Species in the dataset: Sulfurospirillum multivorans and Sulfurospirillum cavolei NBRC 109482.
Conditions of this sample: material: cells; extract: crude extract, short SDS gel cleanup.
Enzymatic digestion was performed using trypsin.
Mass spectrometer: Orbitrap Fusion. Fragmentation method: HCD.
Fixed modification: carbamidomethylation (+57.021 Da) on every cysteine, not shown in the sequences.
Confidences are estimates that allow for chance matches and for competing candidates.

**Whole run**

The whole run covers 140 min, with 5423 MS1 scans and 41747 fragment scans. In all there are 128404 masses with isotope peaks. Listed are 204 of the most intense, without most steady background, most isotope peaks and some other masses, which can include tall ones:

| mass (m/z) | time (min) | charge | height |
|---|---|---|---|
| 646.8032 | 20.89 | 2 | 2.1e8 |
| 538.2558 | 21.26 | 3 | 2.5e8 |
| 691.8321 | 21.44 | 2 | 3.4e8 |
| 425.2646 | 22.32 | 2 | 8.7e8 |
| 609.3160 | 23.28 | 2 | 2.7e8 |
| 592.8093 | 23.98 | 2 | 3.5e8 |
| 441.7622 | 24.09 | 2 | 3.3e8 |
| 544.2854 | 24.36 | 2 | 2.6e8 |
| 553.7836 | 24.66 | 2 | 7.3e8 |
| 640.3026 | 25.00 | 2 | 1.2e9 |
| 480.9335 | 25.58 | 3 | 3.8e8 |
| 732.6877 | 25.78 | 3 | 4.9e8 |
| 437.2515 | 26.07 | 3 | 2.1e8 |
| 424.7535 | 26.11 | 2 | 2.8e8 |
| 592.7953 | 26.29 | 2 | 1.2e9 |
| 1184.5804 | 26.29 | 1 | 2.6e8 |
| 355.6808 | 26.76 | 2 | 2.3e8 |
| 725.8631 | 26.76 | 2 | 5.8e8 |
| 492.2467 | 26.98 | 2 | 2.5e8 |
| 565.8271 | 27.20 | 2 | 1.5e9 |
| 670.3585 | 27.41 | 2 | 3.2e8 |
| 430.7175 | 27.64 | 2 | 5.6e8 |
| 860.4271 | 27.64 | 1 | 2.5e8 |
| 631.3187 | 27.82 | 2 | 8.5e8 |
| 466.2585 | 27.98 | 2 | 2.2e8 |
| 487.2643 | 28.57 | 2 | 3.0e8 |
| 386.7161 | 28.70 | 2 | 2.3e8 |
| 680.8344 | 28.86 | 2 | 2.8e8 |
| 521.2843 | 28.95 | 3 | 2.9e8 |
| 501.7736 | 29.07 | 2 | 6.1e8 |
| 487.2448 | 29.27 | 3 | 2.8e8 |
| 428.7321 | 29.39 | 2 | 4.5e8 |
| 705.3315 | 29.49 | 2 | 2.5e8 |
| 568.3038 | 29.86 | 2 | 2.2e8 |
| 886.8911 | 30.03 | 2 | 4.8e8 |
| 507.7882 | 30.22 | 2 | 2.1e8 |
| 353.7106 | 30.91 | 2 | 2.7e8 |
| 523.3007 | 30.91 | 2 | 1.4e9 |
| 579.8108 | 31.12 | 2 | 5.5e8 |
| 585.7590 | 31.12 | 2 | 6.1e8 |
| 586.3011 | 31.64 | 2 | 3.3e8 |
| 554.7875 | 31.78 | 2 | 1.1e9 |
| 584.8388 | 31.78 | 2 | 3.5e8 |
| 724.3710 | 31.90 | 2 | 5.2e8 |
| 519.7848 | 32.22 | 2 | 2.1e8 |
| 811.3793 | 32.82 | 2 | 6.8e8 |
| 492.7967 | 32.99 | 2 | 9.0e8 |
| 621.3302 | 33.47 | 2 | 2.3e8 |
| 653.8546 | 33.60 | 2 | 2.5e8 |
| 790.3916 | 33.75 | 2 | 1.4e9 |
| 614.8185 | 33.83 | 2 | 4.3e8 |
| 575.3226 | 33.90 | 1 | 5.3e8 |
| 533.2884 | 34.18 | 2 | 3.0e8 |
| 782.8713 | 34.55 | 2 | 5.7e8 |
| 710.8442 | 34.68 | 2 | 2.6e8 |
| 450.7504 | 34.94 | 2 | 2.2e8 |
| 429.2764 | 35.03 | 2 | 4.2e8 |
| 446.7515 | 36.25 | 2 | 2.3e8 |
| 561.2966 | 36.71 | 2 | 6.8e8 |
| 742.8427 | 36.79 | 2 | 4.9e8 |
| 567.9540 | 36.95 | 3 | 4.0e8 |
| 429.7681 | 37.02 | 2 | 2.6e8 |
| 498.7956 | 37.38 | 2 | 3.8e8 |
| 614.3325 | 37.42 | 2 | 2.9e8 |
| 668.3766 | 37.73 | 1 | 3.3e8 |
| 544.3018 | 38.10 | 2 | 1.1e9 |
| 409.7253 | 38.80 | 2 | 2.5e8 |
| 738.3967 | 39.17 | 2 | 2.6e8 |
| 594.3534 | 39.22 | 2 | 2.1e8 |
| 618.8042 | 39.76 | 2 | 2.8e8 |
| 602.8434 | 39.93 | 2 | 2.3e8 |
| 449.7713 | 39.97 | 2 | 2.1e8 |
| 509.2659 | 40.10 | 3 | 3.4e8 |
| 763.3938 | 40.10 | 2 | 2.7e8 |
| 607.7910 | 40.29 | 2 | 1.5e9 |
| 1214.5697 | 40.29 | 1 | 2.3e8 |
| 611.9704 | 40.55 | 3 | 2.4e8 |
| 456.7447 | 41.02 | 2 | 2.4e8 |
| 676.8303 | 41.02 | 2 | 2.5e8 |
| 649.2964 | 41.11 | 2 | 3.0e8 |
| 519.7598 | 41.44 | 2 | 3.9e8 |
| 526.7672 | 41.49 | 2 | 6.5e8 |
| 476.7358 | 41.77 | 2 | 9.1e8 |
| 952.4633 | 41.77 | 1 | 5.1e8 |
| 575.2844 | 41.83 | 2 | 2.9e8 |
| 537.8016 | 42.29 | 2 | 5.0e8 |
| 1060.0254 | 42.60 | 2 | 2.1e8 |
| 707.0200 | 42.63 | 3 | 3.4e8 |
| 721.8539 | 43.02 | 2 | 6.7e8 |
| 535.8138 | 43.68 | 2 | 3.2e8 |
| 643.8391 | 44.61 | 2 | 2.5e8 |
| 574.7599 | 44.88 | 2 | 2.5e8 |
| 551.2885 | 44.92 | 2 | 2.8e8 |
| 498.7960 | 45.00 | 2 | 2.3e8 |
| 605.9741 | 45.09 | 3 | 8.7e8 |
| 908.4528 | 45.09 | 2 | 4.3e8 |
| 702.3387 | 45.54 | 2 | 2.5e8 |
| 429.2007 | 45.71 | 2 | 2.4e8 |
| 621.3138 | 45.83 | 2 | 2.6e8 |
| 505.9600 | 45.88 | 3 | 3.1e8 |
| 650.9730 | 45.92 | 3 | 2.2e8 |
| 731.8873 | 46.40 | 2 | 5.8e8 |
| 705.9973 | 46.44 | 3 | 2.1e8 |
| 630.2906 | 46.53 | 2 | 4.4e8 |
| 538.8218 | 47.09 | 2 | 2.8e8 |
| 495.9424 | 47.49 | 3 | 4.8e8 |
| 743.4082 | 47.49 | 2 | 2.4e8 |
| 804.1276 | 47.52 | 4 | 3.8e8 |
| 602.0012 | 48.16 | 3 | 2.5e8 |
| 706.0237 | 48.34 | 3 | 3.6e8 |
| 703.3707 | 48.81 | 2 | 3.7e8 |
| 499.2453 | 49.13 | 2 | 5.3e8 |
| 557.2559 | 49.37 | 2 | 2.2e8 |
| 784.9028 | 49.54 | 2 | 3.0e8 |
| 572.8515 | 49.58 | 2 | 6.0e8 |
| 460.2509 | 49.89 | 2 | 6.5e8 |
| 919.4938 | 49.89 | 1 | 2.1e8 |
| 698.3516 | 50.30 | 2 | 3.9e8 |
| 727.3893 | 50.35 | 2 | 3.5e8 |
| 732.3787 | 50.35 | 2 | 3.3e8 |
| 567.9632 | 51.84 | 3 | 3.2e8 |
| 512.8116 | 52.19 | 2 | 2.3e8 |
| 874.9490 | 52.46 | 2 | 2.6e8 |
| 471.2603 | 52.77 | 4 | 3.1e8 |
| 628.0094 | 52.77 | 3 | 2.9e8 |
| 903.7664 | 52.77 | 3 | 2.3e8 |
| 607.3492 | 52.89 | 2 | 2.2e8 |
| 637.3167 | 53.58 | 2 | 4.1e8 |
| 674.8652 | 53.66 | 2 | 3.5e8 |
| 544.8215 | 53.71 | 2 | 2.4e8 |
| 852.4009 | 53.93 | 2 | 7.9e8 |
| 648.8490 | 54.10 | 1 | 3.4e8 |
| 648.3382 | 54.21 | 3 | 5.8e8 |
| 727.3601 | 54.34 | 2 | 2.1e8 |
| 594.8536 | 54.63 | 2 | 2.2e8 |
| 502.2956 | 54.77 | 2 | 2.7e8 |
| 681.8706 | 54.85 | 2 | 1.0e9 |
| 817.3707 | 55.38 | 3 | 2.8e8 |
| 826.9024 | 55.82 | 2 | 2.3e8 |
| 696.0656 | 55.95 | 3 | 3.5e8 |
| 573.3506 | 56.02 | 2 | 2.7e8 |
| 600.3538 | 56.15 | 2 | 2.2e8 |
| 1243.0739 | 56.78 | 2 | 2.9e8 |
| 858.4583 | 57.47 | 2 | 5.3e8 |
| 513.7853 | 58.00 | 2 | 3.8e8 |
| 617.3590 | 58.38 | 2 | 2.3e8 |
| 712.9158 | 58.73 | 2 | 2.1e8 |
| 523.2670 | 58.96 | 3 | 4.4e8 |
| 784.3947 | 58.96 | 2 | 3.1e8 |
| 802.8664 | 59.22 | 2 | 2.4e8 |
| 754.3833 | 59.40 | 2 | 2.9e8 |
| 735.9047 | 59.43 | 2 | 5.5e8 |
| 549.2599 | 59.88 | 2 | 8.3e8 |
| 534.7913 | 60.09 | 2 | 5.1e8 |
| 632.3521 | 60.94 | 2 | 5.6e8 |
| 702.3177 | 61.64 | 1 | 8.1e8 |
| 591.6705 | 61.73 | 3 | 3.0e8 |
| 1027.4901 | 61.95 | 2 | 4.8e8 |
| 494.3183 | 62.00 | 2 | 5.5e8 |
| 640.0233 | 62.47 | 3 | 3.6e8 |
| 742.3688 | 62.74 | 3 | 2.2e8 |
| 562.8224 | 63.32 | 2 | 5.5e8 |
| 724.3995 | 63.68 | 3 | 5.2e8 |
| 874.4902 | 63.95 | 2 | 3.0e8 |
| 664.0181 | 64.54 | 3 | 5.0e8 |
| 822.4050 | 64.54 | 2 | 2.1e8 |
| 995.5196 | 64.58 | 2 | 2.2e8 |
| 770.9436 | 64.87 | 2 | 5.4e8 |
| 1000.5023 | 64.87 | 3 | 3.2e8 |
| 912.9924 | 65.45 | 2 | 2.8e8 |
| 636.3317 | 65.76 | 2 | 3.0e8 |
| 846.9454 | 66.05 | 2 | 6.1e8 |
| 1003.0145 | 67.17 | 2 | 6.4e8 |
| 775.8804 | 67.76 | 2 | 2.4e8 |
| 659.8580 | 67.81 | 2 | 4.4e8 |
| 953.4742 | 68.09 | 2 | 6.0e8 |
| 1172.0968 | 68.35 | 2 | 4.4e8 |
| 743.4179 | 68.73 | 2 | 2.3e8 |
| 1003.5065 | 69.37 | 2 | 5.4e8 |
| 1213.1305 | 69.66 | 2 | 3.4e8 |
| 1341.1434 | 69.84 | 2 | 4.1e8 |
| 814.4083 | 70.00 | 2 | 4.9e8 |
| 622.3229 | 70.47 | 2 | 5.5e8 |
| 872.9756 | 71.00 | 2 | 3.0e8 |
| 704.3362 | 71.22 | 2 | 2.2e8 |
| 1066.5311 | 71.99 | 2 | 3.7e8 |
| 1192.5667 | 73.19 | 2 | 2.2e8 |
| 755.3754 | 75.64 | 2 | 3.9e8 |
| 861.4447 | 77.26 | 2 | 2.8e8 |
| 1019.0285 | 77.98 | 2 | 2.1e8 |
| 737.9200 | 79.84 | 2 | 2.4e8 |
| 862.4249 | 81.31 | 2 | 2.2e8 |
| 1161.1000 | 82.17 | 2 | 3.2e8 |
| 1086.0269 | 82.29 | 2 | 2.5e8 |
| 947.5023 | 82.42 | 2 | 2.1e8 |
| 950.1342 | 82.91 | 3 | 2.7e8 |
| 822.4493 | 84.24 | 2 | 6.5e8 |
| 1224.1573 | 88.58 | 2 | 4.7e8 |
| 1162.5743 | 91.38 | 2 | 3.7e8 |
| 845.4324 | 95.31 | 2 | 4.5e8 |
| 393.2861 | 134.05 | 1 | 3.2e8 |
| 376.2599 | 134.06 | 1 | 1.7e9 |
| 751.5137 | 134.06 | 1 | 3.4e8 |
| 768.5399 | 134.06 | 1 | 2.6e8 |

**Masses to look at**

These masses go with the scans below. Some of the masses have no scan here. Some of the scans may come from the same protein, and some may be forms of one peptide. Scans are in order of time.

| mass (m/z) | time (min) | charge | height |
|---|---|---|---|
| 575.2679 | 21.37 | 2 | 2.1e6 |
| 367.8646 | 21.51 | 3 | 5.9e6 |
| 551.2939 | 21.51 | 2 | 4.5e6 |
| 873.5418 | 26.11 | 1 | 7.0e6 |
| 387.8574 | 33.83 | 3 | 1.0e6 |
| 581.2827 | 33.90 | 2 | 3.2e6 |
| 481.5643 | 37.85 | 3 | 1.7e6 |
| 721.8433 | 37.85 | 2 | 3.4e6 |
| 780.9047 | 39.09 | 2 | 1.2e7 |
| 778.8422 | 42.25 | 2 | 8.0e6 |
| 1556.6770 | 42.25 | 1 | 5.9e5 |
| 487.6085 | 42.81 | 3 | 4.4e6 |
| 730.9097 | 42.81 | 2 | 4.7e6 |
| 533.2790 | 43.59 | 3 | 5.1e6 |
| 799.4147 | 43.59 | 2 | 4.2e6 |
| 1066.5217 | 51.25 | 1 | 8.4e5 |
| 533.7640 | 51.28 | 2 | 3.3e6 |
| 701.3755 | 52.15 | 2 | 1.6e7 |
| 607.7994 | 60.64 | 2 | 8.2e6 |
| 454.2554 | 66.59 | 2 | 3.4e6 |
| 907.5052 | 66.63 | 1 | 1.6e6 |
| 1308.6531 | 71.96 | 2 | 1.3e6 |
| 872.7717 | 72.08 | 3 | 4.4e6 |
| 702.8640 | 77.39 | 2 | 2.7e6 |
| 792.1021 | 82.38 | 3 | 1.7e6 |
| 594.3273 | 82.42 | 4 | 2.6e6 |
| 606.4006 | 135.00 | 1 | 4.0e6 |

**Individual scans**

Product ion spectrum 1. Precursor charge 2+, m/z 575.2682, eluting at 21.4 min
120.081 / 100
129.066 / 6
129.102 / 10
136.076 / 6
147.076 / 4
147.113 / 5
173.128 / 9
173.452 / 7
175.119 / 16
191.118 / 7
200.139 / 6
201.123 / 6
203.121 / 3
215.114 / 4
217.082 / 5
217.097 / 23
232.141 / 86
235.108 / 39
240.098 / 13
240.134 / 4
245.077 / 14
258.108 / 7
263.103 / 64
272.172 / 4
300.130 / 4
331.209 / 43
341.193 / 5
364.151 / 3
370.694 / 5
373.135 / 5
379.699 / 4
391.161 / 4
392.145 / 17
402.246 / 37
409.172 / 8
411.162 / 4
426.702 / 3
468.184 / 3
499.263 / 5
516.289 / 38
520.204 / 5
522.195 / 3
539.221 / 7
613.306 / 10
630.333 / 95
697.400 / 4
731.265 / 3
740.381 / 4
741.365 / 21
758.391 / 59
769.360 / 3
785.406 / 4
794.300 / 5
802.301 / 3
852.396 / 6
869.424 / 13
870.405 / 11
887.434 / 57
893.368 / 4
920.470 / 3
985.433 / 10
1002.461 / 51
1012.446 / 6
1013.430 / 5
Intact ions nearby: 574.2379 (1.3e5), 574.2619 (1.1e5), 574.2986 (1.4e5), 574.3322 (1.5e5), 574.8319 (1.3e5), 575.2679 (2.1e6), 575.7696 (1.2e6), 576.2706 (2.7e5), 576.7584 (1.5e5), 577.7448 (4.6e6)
Identified fragments: y1 +R 175.119, y2 +G 232.141, y3 +V 331.209, y4 +A 402.246, y5 +N 516.289, y6 +N 630.333, y7 +Q 758.391, y7++ 379.699, y8 +E 887.434, y9 +D 1002.461, b2 +FD 263.103, b3 +E 392.145, b4 +Q 520.204, y2-NH3 215.114, y5-NH3 499.263, y6-NH3 613.306, y7-NH3 741.365, y8-H2O 869.424, y8-NH3 870.405, y9-NH3 985.433, b6-NH3 731.265, b7-NH3 802.301, a2 235.108, a3 364.151, DE-CO internal 217.082, EQ-H2O internal 240.098, DE internal 245.077, EQ internal 258.108, NNA internal 300.130, DEQ internal 373.135, imm F 120.081
Top hit: FDEQNNAVGR, 99%
Source protein: ATPase AAA-type core domain-containing protein (SMUL_0965, A0AA86AMC2)

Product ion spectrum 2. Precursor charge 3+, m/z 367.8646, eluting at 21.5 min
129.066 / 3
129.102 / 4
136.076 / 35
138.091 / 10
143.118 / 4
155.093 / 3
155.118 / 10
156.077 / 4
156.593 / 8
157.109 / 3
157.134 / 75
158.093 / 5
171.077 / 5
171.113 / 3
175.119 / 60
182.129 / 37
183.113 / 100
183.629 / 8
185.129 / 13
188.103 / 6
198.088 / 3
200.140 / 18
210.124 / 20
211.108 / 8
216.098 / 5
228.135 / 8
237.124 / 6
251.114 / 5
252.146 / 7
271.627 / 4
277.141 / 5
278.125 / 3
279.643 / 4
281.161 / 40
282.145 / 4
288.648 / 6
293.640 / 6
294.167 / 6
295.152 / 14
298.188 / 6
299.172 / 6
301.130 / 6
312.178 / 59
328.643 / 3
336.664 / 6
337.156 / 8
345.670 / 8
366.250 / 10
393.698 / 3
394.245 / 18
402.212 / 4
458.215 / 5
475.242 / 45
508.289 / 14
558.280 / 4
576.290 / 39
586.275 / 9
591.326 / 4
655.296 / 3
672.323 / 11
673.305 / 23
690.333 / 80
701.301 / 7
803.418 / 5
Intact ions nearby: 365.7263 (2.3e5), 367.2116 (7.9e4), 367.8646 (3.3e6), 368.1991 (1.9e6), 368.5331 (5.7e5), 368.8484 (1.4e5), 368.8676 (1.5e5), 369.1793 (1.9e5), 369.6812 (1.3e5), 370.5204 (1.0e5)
Identified fragments: y1 +R 175.119, y2 +H 312.178, y2++ 156.593, y3 +Y 475.242, y4 +T 576.290, y4++ 288.648, y5 +N 690.333, y5++ 345.670, y6 +I 803.418, y6++ 402.212, b2 +QV 228.135, b3 +A 299.172, y1-H2O 157.109, y1-NH3 158.093, y2-H2O 294.167, y2-NH3 295.152, y3-NH3 458.215, y4-H2O 558.280, y4-H2O++ 279.643, y5-H2O 672.323, y5-NH3 673.305, y5-H2O++ 336.664, y5-NH3++ 337.156, y6-NH3++ 393.698, b2-H2O 210.124, b2-NH3 211.108, b3-H2O 281.161, b3-NH3 282.145, b4-H2O 394.245, b5-H2O 508.289, a2 200.140, VA-CO internal 143.118, AI-CO internal 157.134, VA internal 171.113, AI internal 185.129, NT-CO internal 188.103, NT-H2O internal 198.088, NT internal 216.098, YH internal 301.130, imm Y 136.076
Top hit: QVAINTYHR, 99%
Source protein: ATPase AAA-type core domain-containing protein (SMUL_0965, A0AA86AMC2)

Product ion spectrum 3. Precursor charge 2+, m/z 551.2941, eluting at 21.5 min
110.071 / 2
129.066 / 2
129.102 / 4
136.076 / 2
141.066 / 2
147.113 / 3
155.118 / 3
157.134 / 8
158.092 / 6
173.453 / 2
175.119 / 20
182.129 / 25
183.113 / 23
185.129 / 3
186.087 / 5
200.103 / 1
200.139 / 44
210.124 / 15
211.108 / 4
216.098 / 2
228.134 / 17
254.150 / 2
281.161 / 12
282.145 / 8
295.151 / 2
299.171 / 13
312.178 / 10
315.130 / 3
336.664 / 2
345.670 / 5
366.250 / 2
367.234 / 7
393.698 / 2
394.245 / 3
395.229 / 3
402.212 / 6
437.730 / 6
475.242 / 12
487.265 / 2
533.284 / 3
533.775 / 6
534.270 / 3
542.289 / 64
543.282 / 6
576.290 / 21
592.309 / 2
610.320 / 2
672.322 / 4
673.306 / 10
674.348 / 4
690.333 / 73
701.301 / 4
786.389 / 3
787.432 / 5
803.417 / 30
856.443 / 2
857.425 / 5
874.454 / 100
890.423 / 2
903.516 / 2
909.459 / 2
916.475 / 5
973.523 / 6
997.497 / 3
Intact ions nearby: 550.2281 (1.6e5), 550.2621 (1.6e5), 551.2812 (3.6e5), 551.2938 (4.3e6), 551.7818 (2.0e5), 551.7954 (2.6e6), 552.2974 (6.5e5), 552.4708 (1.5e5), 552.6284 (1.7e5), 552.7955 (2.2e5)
Same neutral mass as scan 2, at another charge and at about the same time. Recurring here: scan 2's y1, y2, y3, y4, y5, y5++, y6 and y6++.
Identified fragments: y1 +R 175.119, y2 +H 312.178, y3 +Y 475.242, y4 +T 576.290, y5 +N 690.333, y5++ 345.670, y6 +I 803.417, y6++ 402.212, y7 +A 874.454, y7++ 437.730, y8 +V 973.523, y8++ 487.265, b2 +QV 228.134, b3 +A 299.171, y1-NH3 158.092, y2-NH3 295.151, y5-H2O 672.322, y5-NH3 673.306, y5-H2O++ 336.664, y6-NH3 786.389, y6-NH3++ 393.698, y7-H2O 856.443, y7-NH3 857.425, b2-H2O 210.124, b2-NH3 211.108, b3-H2O 281.161, b3-NH3 282.145, b4-H2O 394.245, b4-NH3 395.229, b6-NH3 610.320, b8-H2O 909.459, a2 200.139, prec-H2O++ 542.289, AI-CO internal 157.134, AI internal 185.129, NT internal 216.098, imm H 110.071, imm Y 136.076
Top hit: QVAINTYHR, 99%
Source protein: ATPase AAA-type core domain-containing protein (SMUL_0965, A0AA86AMC2)
Another precursor seems to contribute: NAELNENAVK/2 at m/z 551.28, with y1 147.113, b2 186.087, b3 315.130, y6 674.348, y7 787.432, y8 916.475

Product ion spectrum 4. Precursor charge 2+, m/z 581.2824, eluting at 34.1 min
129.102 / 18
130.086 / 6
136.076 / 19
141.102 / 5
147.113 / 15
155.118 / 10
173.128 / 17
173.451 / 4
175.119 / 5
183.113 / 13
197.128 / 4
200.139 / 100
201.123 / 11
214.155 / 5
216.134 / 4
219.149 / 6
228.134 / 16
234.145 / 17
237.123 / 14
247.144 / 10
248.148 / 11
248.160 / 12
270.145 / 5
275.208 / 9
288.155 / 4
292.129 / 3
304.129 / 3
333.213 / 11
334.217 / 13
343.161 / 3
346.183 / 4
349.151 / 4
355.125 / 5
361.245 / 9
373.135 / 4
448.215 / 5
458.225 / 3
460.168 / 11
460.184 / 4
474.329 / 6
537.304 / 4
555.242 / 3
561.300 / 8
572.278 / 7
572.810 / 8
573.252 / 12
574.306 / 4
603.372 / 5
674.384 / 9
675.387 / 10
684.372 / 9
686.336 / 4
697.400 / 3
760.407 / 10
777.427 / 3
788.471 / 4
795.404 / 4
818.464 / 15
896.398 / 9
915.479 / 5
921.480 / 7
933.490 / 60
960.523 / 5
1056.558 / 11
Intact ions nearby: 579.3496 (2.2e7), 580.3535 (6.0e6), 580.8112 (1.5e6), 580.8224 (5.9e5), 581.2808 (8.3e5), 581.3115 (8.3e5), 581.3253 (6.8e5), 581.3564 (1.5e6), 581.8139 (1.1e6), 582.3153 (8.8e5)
Identified fragments: y1 +K 147.113, y2 +K 275.208, y4 +FD 537.304, y5 +F 684.372, y1-H2O 129.102, y1-NH3 130.086, y6-NH3 795.404, b4-H2O 460.184, prec-H2O++ 572.278, imm Y 136.076
Top hit: EGYQFFDKK, 90%
Source protein: ATPase AAA-type core domain-containing protein (SMUL_0965, A0AA86AMC2)
Another precursor seems to contribute: NIDSQELITK/2 at m/z 580.81, with b2 228.134, y2 248.160, b3 343.161, y3 361.245, y4 474.329, y5 603.372, y7 818.464, y8 933.490

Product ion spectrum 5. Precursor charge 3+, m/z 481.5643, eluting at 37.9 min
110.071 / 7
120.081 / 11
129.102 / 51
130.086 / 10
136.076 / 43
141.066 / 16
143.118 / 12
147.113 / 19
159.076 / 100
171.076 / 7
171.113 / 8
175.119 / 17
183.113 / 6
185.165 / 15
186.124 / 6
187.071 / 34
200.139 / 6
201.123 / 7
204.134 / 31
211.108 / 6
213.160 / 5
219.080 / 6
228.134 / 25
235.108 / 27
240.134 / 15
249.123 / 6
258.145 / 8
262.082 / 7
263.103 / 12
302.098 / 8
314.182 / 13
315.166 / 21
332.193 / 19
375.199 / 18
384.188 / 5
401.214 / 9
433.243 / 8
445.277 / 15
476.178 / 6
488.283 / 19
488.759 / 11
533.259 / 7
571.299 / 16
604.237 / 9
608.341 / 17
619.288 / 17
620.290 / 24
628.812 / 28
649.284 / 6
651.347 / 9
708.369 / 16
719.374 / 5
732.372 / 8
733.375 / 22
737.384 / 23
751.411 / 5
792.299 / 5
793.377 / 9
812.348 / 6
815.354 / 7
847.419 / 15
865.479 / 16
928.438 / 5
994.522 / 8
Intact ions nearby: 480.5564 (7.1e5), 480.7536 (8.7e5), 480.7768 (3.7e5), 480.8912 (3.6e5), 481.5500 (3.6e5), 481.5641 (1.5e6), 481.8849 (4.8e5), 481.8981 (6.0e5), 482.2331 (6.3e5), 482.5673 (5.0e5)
Identified fragments: y1 +K 147.113, y2 +G 204.134, y3 +Q 332.193, y4 +I 445.277, y5 +Y 608.341, y6 +E 737.384, y7 +K 865.479, y7++ 433.243, y8 +E 994.522, y9++ +F 571.299, y10++ +D 628.812, b2 +DA 187.071, b3 +D 302.098, y1-H2O 129.102, y1-NH3 130.086, y2-H2O 186.124, y3-H2O 314.182, y3-NH3 315.166, y6-H2O 719.374, y8-H2O++ 488.759, a2 159.076, DF-CO internal 235.108, EK-H2O internal 240.134, EK internal 258.145, DF internal 263.103, imm F 120.081, imm Y 136.076
Top hit: DADFEKEYIQGK, 99%
Source protein: ATPase AAA-type core domain-containing protein (SMUL_0965, A0AA86AMC2)

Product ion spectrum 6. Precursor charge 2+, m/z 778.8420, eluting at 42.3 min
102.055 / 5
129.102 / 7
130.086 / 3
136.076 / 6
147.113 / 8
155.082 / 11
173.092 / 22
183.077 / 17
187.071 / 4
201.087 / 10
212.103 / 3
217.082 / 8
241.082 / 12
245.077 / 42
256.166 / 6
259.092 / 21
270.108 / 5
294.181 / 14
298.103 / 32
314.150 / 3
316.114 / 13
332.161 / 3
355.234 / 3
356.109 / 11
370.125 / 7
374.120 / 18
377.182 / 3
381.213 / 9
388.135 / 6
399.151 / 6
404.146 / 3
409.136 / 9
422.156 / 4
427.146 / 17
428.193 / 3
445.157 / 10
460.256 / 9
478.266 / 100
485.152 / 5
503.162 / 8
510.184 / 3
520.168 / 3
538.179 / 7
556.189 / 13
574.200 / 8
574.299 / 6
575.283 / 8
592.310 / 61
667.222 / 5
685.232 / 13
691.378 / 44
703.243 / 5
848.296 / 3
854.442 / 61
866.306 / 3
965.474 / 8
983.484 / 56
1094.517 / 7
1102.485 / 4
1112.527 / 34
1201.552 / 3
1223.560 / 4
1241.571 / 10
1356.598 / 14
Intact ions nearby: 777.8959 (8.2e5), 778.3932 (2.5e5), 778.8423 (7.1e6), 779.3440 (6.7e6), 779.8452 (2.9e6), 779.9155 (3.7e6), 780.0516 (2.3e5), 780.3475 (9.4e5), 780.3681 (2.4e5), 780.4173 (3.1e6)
Identified fragments: y1 +K 147.113, y2 +F 294.181, y3 +S 381.213, y4 +P 478.266, y5 +N 592.310, y6 +V 691.378, y7 +Y 854.442, y8 +E 983.484, y9 +E 1112.527, y10 +E 1241.571, y11 +D 1356.598, b2 +EA 201.087, b3 +D 316.114, b4 +E 445.157, b5 +E 574.200, b6 +E 703.243, b7 +Y 866.306, y1-H2O 129.102, y1-NH3 130.086, y4-H2O 460.256, y5-H2O 574.299, y5-NH3 575.283, y8-H2O 965.474, y9-H2O 1094.517, y10-H2O 1223.560, b2-H2O 183.077, b3-H2O 298.103, b4-H2O 427.146, b5-H2O 556.189, b6-H2O 685.232, b7-H2O 848.296, a1 102.055, a2 173.092, AD internal 187.071, NP internal 212.103, DE-CO internal 217.082, EE-H2O internal 241.082, DE internal 245.077, EE internal 259.092, PSF-H2O internal 314.150, PSF internal 332.161, DEE-H2O internal 356.109, EEE-H2O internal 370.125, DEE internal 374.120, YVN internal 377.182, EEE internal 388.135, EEY-H2O internal 404.146, EEY internal 422.156, DEEE internal 503.162, imm Y 136.076
Top hit: EADEEEYVNPSFK, 99%
Source protein: ATPase AAA-type core domain-containing protein (SMUL_0965, A0AA86AMC2)

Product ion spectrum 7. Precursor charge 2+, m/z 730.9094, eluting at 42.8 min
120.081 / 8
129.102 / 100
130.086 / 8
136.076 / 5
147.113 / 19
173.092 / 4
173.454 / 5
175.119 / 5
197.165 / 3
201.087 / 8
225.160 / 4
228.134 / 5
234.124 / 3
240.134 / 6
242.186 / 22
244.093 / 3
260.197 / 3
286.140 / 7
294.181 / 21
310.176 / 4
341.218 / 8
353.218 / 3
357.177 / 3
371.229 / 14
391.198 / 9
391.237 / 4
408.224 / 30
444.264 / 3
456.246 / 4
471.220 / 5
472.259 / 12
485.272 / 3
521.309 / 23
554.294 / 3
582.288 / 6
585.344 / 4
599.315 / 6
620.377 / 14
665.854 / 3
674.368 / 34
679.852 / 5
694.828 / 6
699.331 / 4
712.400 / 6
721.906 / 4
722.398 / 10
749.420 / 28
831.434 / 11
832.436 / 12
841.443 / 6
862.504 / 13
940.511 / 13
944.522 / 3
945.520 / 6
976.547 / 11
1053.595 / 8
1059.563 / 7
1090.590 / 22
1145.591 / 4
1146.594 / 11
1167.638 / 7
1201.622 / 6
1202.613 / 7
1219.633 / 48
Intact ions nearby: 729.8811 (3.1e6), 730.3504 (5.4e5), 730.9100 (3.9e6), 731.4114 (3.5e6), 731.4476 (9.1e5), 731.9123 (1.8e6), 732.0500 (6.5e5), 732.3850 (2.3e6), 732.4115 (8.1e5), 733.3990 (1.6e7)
Identified fragments: y1 +K 147.113, y2 +F 294.181, y3 +N 408.224, y4 +I 521.309, y5 +V 620.377, y6 +E 749.420, y7 +I 862.504, y8 +N 976.547, y9 +N 1090.590, y10 +E 1219.633, y11++ +K 674.368, b2 +LK 242.186, b3 +E 371.229, b4 +N 485.272, b5 +N 599.315, b6 +I 712.400, b7 +E 841.443, b8 +V 940.511, b9 +I 1053.595, b10 +N 1167.638, y1-H2O 129.102, y1-NH3 130.086, y3-NH3 391.198, y10-H2O 1201.622, y10-NH3 1202.613, y11-NH3++ 665.854, b2-NH3 225.160, b3-H2O 353.218, b5-NH3 582.288, prec-H2O++ 721.906, prec-NH3++ 722.398, NI internal 228.134, EN internal 244.093, NIE internal 357.177, NIEV internal 456.246, ENNI internal 471.220, imm F 120.081
Top hit: LKENNIEVINFK, 99%
Source protein: ATPase AAA-type core domain-containing protein (SMUL_0965, A0AA86AMC2)

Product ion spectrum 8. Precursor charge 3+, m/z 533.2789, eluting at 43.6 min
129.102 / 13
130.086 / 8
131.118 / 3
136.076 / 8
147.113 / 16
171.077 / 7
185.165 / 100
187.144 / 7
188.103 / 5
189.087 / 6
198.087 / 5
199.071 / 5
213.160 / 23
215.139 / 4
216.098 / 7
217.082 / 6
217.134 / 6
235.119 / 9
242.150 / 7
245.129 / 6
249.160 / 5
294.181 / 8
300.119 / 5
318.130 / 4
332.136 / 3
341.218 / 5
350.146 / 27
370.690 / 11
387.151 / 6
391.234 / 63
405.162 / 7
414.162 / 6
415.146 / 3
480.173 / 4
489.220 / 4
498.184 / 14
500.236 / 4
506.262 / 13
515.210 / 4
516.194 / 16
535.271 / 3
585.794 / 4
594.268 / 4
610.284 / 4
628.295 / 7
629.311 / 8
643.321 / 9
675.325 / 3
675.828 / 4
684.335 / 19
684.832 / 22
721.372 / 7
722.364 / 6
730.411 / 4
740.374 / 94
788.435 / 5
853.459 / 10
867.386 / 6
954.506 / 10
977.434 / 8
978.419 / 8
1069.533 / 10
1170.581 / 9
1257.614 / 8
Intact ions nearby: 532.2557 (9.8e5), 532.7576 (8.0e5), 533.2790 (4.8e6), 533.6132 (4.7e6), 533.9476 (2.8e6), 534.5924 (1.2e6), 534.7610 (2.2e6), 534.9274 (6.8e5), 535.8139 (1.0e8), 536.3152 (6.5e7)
Identified fragments: y1 +K 147.113, y2 +F 294.181, y3 +P 391.234, y4 +D 506.262, y5 +H 643.321, y6 +P 740.374, y6++ 370.690, y7 +L 853.459, y8 +T 954.506, y9 +D 1069.533, y9++ 535.271, y10 +T 1170.581, y10++ 585.794, y11 +S 1257.614, y11++ 629.311, b2 +VI 213.160, b3 +Q 341.218, y1-H2O 129.102, y1-NH3 130.086, y6-H2O 722.364, y12-H2O++ 684.335, y12-NH3++ 684.832, a2 185.165, ST-H2O internal 171.077, TL-CO internal 187.144, QS-CO internal 188.103, ST internal 189.087, QS-H2O internal 198.087, TD-H2O internal 199.071, TL internal 215.139, QS internal 216.098, TD internal 217.082, PF-CO internal 217.134, PH internal 235.119, IQ internal 242.150, PF internal 245.129, TDT-H2O internal 300.119, TDT internal 318.130, PHD internal 350.146, STDT internal 405.162, PHDPF internal 594.268
Top hit: VIQSTDTLPHDPFK, 99%
Source protein: ATPase AAA-type core domain-containing protein (SMUL_0965, A0AA86AMC2)

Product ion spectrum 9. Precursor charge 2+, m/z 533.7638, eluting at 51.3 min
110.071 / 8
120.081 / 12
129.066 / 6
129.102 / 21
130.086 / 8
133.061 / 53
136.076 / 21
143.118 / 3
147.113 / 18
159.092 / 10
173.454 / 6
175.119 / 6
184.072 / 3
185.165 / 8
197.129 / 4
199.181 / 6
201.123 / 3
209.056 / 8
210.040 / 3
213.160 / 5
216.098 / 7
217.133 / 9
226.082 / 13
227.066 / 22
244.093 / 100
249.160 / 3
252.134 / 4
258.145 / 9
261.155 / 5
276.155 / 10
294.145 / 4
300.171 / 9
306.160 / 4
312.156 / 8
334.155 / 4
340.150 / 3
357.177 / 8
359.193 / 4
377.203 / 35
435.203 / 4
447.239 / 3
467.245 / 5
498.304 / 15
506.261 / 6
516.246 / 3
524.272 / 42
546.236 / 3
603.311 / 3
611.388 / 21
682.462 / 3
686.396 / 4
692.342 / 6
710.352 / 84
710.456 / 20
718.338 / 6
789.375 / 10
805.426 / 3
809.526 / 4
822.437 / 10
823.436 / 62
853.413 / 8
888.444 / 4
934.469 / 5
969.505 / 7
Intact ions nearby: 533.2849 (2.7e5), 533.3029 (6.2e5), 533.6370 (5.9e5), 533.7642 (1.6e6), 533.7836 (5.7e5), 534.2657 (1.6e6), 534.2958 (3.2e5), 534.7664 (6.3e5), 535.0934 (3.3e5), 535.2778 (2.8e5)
Identified fragments: y1 +K 147.113, y2 +E 276.155, y3 +T 377.203, y4 +F 524.272, y5 +W 710.352, y6 +I 823.436, b2 +DQ 244.093, b3 +I 357.177, y1-H2O 129.102, y1-NH3 130.086, y2-H2O 258.145, y3-H2O 359.193, y4-H2O 506.261, y5-H2O 692.342, y6-H2O 805.426, y7-NH3 934.469, y7-H2O++ 467.245, b2-H2O 226.082, b2-NH3 227.066, b3-NH3 340.150, a2 216.098, IW internal 300.171, WF-CO internal 306.160, WF internal 334.155, WFT internal 435.203, IWF internal 447.239, imm F 120.081, imm W 159.092
Top hit: DQIWFTEK, 99%
Source protein: ATPase AAA-type core domain-containing protein (SMUL_0965, A0AA86AMC2)

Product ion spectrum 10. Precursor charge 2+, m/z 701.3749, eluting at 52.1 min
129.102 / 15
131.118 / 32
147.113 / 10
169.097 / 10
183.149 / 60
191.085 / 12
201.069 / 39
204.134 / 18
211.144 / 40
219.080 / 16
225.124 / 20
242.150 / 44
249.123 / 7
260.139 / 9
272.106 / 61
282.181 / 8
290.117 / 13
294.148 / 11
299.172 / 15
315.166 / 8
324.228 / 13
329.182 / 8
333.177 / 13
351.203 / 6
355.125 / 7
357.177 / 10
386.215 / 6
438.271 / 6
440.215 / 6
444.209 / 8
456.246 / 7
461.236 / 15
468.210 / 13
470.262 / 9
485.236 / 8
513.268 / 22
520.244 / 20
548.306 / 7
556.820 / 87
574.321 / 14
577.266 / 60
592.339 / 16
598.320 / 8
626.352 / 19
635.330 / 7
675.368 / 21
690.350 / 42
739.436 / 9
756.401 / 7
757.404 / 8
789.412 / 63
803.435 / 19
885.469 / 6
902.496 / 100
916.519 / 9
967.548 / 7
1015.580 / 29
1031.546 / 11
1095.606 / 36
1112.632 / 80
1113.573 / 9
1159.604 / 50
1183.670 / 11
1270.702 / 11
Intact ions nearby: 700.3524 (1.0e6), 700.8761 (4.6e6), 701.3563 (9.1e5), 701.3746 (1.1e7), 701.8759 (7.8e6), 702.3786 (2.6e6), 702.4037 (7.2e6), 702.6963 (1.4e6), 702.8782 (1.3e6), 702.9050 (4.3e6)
Identified fragments: y1 +K 147.113, y2 +G 204.134, y3 +E 333.177, y4 +Q 461.236, y5 +L 574.321, y6 +T 675.368, y7 +N 789.412, y8 +L 902.496, y9 +I 1015.580, y10 +P 1112.632, y10++ 556.820, y11 +A 1183.670, y11++ 592.339, y12 +S 1270.702, b2 +MS 219.080, b3 +A 290.117, y1-H2O 129.102, y3-H2O 315.166, y4-NH3 444.209, y6-H2O++ 329.182, y8-NH3 885.469, y10-NH3 1095.606, y10-NH3++ 548.306, b2-H2O 201.069, b3-H2O 272.106, a2 191.085, AP internal 169.097, PI-CO internal 183.149, PI internal 211.144, LQ internal 242.150, API internal 282.181, PIL internal 324.228, PILN internal 438.271
Top hit: MSAPILNTLQEGK, 99%
Source protein: ATPase AAA-type core domain-containing protein (SMUL_0965, A0AA86AMC2)

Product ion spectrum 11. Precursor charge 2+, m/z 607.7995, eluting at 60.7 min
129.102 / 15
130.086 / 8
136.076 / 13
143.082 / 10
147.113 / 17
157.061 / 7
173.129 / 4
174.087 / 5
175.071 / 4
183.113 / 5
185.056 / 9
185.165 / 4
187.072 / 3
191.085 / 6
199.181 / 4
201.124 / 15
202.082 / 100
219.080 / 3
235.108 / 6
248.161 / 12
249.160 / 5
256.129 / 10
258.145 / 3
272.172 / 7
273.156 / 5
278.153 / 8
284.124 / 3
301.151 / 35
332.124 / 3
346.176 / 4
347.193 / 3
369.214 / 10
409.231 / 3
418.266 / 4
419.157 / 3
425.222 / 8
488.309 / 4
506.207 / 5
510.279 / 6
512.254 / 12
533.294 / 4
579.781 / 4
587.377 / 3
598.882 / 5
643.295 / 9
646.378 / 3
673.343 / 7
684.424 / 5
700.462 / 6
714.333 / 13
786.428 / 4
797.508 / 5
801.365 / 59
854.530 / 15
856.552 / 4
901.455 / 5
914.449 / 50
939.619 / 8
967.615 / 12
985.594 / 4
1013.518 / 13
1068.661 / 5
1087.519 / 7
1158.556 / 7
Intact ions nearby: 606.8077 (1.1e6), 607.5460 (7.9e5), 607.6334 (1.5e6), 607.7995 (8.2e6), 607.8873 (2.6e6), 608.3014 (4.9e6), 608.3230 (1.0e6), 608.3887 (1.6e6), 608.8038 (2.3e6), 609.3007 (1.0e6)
Identified fragments: y1 +K 147.113, y2 +M 278.153, y3 +F 425.222, y4 +S 512.254, y5 +M 643.295, y6 +A 714.333, y7 +S 801.365, y8 +L 914.449, y9 +V 1013.518, b2 +SN 202.082, b3 +V 301.151, y1-H2O 129.102, y1-NH3 130.086, b2-NH3 185.056, b3-NH3 284.124, a2 174.087, a3 273.156, LS-CO internal 173.129, LS-H2O internal 183.113, MS-CO internal 191.085, LS internal 201.124, MS internal 219.080, SF internal 235.108
Top hit: SNVLSAMSFMK, 99%
Source protein: ATPase AAA-type core domain-containing protein (SMUL_0965, A0AA86AMC2)

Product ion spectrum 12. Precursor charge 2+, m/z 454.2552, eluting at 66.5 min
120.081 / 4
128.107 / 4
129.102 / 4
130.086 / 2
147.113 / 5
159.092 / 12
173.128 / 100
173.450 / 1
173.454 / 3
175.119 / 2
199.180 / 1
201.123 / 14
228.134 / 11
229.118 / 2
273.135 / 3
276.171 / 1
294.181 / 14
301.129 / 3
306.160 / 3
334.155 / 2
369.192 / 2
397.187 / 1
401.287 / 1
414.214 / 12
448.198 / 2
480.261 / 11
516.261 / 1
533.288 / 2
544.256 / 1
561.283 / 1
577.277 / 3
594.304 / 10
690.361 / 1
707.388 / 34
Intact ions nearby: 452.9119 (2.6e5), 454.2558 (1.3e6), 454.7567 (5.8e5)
Identified fragments: y1 +K 147.113, y2 +F 294.181, y3 +W 480.261, y4 +N 594.304, y5 +L 707.388, b2 +SI 201.123, y1-H2O 129.102, y1-NH3 130.086, y2-H2O 276.171, y4-NH3 577.277, y5-NH3 690.361, a2 173.128, LN internal 228.134, NW-CO internal 273.135, NW internal 301.129, WF-CO internal 306.160, WF internal 334.155, LNW internal 414.214, NWF internal 448.198, LNWF internal 561.283, imm F 120.081, imm W 159.092
Top hit: SILNWFK, 99%
Source protein: ATPase AAA-type core domain-containing protein (SMUL_0965, A0AA86AMC2)

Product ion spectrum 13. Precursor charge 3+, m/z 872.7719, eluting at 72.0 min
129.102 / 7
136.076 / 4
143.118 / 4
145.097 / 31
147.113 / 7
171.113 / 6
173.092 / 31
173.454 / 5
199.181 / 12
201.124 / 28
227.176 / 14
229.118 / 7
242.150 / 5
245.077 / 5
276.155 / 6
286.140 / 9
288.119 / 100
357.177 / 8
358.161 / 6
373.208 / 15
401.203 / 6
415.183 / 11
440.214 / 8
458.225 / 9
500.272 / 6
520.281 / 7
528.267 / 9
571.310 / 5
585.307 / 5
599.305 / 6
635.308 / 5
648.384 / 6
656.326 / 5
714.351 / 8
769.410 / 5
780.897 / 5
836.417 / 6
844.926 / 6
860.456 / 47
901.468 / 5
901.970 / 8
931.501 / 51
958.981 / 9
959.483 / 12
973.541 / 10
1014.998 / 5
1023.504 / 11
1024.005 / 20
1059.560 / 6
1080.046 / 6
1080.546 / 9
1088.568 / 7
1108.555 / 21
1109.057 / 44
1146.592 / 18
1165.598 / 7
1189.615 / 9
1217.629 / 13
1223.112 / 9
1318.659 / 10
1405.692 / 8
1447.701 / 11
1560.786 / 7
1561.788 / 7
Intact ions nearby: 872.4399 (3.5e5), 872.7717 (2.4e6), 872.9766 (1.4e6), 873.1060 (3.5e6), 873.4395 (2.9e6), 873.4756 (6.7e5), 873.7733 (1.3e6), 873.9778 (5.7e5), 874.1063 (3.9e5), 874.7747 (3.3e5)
Identified fragments: y1 +K 147.113, y2 +E 276.155, y4 +ML 520.281, y5 +D 635.308, y7 +PK 860.456, y8 +I 973.541, y9 +D 1088.568, y10 +T 1189.615, y11 +E 1318.659, y12 +E 1447.701, y13 +L 1560.786, y13++ 780.897, y14++ +Q 844.926, y15++ +I 901.468, y16++ +D 958.981, y17++ +E 1023.504, y18++ +L 1080.046, y19++ +G 1108.555, b2 +TA 173.092, b3 +D 288.119, b4 +I 401.203, b5 +G 458.225, b6 +L 571.310, y1-H2O 129.102, y14-NH3++ 836.417, y17-NH3++ 1014.998, b5-H2O 440.214, a2 145.097, a4 373.208, IG-CO internal 143.118, IG internal 171.113, DI-CO internal 201.124, DI internal 229.118, IQ internal 242.150, ED internal 245.077, DIG internal 286.140, DIQ internal 357.177, LED internal 358.161, GLED internal 415.183, PKDML internal 585.307, PKDMLE internal 714.351, y15++ 13C 901.970, y16++ 13C 959.483, y17++ 13C 1024.005, y18++ 13C 1080.546, y19++ 13C 1109.057, y13 13C 1561.788
Top hit: TADIGLEDIQLEETDIPKDMLEK, 99%
Source protein: ATPase AAA-type core domain-containing protein (SMUL_0965, A0AA86AMC2)
Another precursor seems to contribute: LILGMASQPADNLVFR/2 at m/z 872.98, with b2 227.176, y5 648.384, y8 931.501, y9 1059.560, y10 1146.592, y11 1217.629, y13 1405.692

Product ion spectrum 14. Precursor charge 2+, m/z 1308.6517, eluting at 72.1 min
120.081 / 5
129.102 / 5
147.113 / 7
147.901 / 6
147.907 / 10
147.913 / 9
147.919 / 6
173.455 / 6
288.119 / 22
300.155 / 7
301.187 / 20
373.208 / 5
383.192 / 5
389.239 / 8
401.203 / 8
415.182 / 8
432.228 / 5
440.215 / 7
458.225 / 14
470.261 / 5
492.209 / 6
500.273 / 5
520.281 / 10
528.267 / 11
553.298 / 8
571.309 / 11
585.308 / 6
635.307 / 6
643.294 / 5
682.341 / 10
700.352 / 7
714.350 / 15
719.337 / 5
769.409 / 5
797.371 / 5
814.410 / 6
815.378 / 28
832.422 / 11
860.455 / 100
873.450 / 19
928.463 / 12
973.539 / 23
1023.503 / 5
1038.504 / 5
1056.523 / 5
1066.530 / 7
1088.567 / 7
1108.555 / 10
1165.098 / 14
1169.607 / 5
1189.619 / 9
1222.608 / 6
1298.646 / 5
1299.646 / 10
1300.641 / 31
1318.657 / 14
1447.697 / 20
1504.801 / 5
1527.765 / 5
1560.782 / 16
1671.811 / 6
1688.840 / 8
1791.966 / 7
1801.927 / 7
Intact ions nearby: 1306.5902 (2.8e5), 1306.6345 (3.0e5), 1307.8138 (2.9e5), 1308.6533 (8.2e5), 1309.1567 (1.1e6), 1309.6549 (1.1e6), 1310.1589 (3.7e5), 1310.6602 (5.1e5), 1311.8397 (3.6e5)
Same neutral mass as scan 13, at another charge and at about the same time. The peaks in common include scan 13's y8, y9, y10, y11, y12, y13, y17++ and y19++.
Identified fragments: y1 +K 147.113, y3 +LE 389.239, y4 +M 520.281, y5 +D 635.307, y7 +PK 860.455, y8 +I 973.539, y9 +D 1088.567, y10 +T 1189.619, y11 +E 1318.657, y12 +E 1447.697, y13 +L 1560.782, y14 +Q 1688.840, y15 +I 1801.927, y17++ +ED 1023.503, y19++ +GL 1108.555, y20++ +I 1165.098, y21++ +D 1222.608, b3 +TAD 288.119, b4 +I 401.203, b5 +G 458.225, b6 +L 571.309, b7 +E 700.352, b8 +D 815.378, b9 +I 928.463, b10 +Q 1056.523, b11 +L 1169.607, b12 +E 1298.646, y1-H2O 129.102, y11-H2O 1300.641, y14-NH3 1671.811, b4-H2O 383.192, b5-H2O 440.215, b6-H2O 553.298, b7-H2O 682.341, b8-H2O 797.371, b10-H2O 1038.504, a4 373.208, prec-H2O++ 1299.646, ADI internal 300.155, GLED internal 415.182, DIQL internal 470.261, PKDML internal 585.308, PKDMLE internal 714.350
Top hit: TADIGLEDIQLEETDIPKDMLEK, 99%
Source protein: ATPase AAA-type core domain-containing protein (SMUL_0965, A0AA86AMC2)

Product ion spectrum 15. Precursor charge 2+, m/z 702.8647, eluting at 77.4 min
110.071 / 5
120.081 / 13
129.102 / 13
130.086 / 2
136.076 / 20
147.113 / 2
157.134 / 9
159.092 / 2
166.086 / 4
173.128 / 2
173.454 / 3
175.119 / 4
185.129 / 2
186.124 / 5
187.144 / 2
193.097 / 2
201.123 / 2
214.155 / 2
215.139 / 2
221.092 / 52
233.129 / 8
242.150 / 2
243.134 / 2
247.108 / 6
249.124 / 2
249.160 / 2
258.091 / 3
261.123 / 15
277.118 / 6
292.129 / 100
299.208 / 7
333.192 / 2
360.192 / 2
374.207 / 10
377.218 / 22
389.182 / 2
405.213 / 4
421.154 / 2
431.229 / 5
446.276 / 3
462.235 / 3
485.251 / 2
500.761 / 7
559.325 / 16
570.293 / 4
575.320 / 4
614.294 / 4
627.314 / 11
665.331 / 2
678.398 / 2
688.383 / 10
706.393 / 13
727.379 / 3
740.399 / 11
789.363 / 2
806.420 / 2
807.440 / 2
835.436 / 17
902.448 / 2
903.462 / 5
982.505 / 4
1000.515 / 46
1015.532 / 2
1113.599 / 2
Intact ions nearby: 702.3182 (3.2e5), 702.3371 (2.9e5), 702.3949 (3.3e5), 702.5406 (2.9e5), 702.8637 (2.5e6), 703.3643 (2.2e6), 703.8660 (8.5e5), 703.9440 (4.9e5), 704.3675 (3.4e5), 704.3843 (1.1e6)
Identified fragments: y1 +F 166.086, y4 +KFE 570.293, y5 +G 627.314, y6 +L 740.399, y7 +Y 903.462, y8 +P 1000.515, y8++ 500.761, y9 +I 1113.599, b2 +YG 221.092, b3 +A 292.129, b4 +I 405.213, b6 +PY 665.331, b8 +LG 835.436, y2-H2O 277.118, y8-H2O 982.505, a2 193.097, a4 377.218, a8 807.440, AI-CO internal 157.134, AI internal 185.129, GK internal 186.124, PY-CO internal 233.129, GAI internal 242.150, PY internal 261.123, LGK internal 299.208, GKF internal 333.192, IPY internal 374.207, PYLG internal 431.229, LGKF internal 446.276, GKFE internal 462.235, PYLGK internal 559.325, PYLGKF internal 706.393, imm F 120.081, imm Y 136.076
Top hit: YGAIPYLGKFEF, 99%
Source protein: ATPase AAA-type core domain-containing protein (SMUL_0965, A0AA86AMC2)

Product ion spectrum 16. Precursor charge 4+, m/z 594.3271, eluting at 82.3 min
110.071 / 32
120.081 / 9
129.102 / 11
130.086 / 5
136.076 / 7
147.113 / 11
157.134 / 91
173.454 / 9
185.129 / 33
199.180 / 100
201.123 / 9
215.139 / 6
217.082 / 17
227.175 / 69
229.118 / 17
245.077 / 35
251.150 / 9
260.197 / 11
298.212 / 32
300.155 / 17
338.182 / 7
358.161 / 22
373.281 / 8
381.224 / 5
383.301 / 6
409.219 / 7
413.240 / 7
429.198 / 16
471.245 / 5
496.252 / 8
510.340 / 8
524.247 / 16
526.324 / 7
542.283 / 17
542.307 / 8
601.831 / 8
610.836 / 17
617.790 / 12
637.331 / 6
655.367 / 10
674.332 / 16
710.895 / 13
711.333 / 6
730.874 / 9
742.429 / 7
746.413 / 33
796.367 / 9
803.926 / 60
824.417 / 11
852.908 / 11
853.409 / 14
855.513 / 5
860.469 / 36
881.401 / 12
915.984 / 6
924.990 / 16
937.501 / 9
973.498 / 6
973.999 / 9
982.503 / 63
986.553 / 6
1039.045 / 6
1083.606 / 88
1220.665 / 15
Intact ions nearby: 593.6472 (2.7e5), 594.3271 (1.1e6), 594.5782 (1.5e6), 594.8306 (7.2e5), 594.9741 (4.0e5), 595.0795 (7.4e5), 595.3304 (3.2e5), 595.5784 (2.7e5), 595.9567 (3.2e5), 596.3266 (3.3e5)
Identified fragments: y1 +K 147.113, y2 +I 260.197, y3 +L 373.281, y4 +H 510.340, y6 +TM 742.429, y7 +L 855.513, y8 +M 986.553, y9 +P 1083.606, y9++ 542.307, y10 +H 1220.665, y10++ 610.836, y12++ +SL 710.895, y13++ +A 746.413, y14++ +D 803.926, y15++ +L 860.469, y16++ +E 924.990, y17++ +D 982.503, y18++ +I 1039.045, b2 +IL 227.175, b3 +A 298.212, b5 +ID 526.324, b6 +E 655.367, y1-H2O 129.102, y1-NH3 130.086, y10-H2O++ 601.831, y16-H2O++ 915.984, y17-H2O++ 973.498, y17-NH3++ 973.999, a2 199.180, LA-CO internal 157.134, LA internal 185.129, SL internal 201.123, LT internal 215.139, DE-CO internal 217.082, ID internal 229.118, DE internal 245.077, LH internal 251.150, AID internal 300.155, SLH internal 338.182, IDE internal 358.161, ASLH internal 409.219, LAID internal 413.240, AIDE internal 429.198, IDEL internal 471.245, PMLTMH internal 711.333, imm H 110.071
Top hit: ILAIDELDASLHPMLTMHLIK, 99%
Source protein: ATPase AAA-type core domain-containing protein (SMUL_0965, A0AA86AMC2)

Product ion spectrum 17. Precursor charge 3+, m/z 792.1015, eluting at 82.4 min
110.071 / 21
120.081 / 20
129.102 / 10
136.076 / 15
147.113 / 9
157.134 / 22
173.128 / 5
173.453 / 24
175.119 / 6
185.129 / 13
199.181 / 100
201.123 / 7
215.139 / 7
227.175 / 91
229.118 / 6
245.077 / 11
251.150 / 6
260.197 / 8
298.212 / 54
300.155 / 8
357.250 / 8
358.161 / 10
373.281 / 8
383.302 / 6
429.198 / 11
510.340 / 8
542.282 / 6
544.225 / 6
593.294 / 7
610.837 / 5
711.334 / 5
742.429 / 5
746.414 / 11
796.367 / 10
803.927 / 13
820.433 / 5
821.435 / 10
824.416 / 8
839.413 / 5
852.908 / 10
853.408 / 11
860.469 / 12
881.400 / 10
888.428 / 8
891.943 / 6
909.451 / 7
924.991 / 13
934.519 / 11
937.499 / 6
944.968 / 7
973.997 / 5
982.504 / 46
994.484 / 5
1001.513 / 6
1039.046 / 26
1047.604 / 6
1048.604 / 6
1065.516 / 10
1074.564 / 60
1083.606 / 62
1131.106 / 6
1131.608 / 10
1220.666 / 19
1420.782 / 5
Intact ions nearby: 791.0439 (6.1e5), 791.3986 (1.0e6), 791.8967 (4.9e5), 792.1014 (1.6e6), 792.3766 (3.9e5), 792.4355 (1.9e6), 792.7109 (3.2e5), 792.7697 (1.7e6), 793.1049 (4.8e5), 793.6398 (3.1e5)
Same neutral mass as scan 16, in a different charge state and at about the same time. Recurring here: scan 16's y10, y10++, y13++, y14++, y15++, y16++, y17++ and y18++.
Identified fragments: y1 +K 147.113, y2 +I 260.197, y3 +L 373.281, y4 +H 510.340, y6 +TM 742.429, y9 +PML 1083.606, y10 +H 1220.666, y10++ 610.837, y12 +SL 1420.782, y13++ +A 746.414, y14++ +D 803.927, y15++ +L 860.469, y16++ +E 924.991, y17++ +D 982.504, y18++ +I 1039.046, y19++ +A 1074.564, y20++ +L 1131.106, b2 +IL 227.175, b3 +A 298.212, b18++ 1001.513, y1-H2O 129.102, y17-NH3++ 973.997, a2 199.181, LA-CO internal 157.134, SL-CO internal 173.128, LA internal 185.129, SL internal 201.123, LT internal 215.139, ID internal 229.118, DE internal 245.077, LH internal 251.150, AID internal 300.155, IDE internal 358.161, AIDE internal 429.198, PMLTMH internal 711.334, imm H 110.071, y20++ 13C 1131.608
Top hit: ILAIDELDASLHPMLTMHLIK, 99%
Source protein: ATPase AAA-type core domain-containing protein (SMUL_0965, A0AA86AMC2)

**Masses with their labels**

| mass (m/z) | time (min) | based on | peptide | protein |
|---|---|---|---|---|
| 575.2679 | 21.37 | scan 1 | FDEQNNAVGR | ATPase AAA-type core domain-containing protein (A0AA86AMC2) |
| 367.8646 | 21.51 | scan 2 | QVAINTYHR | ATPase AAA-type core domain-containing protein (A0AA86AMC2) |
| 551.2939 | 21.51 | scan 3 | QVAINTYHR | ATPase AAA-type core domain-containing protein (A0AA86AMC2) |
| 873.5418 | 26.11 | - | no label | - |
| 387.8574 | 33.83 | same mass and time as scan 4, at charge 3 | EGYQFFDKK | ATPase AAA-type core domain-containing protein (A0AA86AMC2) |
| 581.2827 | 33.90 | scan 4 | EGYQFFDKK | ATPase AAA-type core domain-containing protein (A0AA86AMC2) |
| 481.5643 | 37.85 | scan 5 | DADFEKEYIQGK | ATPase AAA-type core domain-containing protein (A0AA86AMC2) |
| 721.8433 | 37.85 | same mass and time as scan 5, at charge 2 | DADFEKEYIQGK | ATPase AAA-type core domain-containing protein (A0AA86AMC2) |
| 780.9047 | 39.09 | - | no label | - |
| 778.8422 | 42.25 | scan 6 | EADEEEYVNPSFK | ATPase AAA-type core domain-containing protein (A0AA86AMC2) |
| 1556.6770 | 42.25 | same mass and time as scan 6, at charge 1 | EADEEEYVNPSFK | ATPase AAA-type core domain-containing protein (A0AA86AMC2) |
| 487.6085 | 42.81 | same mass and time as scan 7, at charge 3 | LKENNIEVINFK | ATPase AAA-type core domain-containing protein (A0AA86AMC2) |
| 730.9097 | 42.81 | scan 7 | LKENNIEVINFK | ATPase AAA-type core domain-containing protein (A0AA86AMC2) |
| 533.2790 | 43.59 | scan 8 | VIQSTDTLPHDPFK | ATPase AAA-type core domain-containing protein (A0AA86AMC2) |
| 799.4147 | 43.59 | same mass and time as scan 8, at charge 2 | VIQSTDTLPHDPFK | ATPase AAA-type core domain-containing protein (A0AA86AMC2) |
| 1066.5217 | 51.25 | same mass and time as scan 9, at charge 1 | DQIWFTEK | ATPase AAA-type core domain-containing protein (A0AA86AMC2) |
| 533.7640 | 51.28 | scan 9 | DQIWFTEK | ATPase AAA-type core domain-containing protein (A0AA86AMC2) |
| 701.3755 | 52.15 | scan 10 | MSAPILNTLQEGK | ATPase AAA-type core domain-containing protein (A0AA86AMC2) |
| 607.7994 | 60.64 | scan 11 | SNVLSAMSFMK | ATPase AAA-type core domain-containing protein (A0AA86AMC2) |
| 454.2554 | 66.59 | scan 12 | SILNWFK | ATPase AAA-type core domain-containing protein (A0AA86AMC2) |
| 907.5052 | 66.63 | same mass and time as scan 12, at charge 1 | SILNWFK | ATPase AAA-type core domain-containing protein (A0AA86AMC2) |
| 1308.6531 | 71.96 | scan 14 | TADIGLEDIQLEETDIPKDMLEK | ATPase AAA-type core domain-containing protein (A0AA86AMC2) |
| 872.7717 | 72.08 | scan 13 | TADIGLEDIQLEETDIPKDMLEK | ATPase AAA-type core domain-containing protein (A0AA86AMC2) |
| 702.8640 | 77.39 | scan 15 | YGAIPYLGKFEF | ATPase AAA-type core domain-containing protein (A0AA86AMC2) |
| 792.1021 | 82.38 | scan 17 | ILAIDELDASLHPMLTMHLIK | ATPase AAA-type core domain-containing protein (A0AA86AMC2) |
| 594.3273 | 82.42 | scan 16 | ILAIDELDASLHPMLTMHLIK | ATPase AAA-type core domain-containing protein (A0AA86AMC2) |
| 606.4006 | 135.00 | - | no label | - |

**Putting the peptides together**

- Scans 1, 2, 3, 4, 5, 6, 7, 8, 9, 10, 11, 12, 13, 14, 15, 16 and 17: 14 peptides of ATPase AAA-type core domain-containing protein (SMUL_0965, A0AA86AMC2). These scans cover residues 54-64, 73-86, 140-161, 187-193, 229-251, 258-278, 280-289, 308-341, 373-380 and 400-423 of its 423 residues.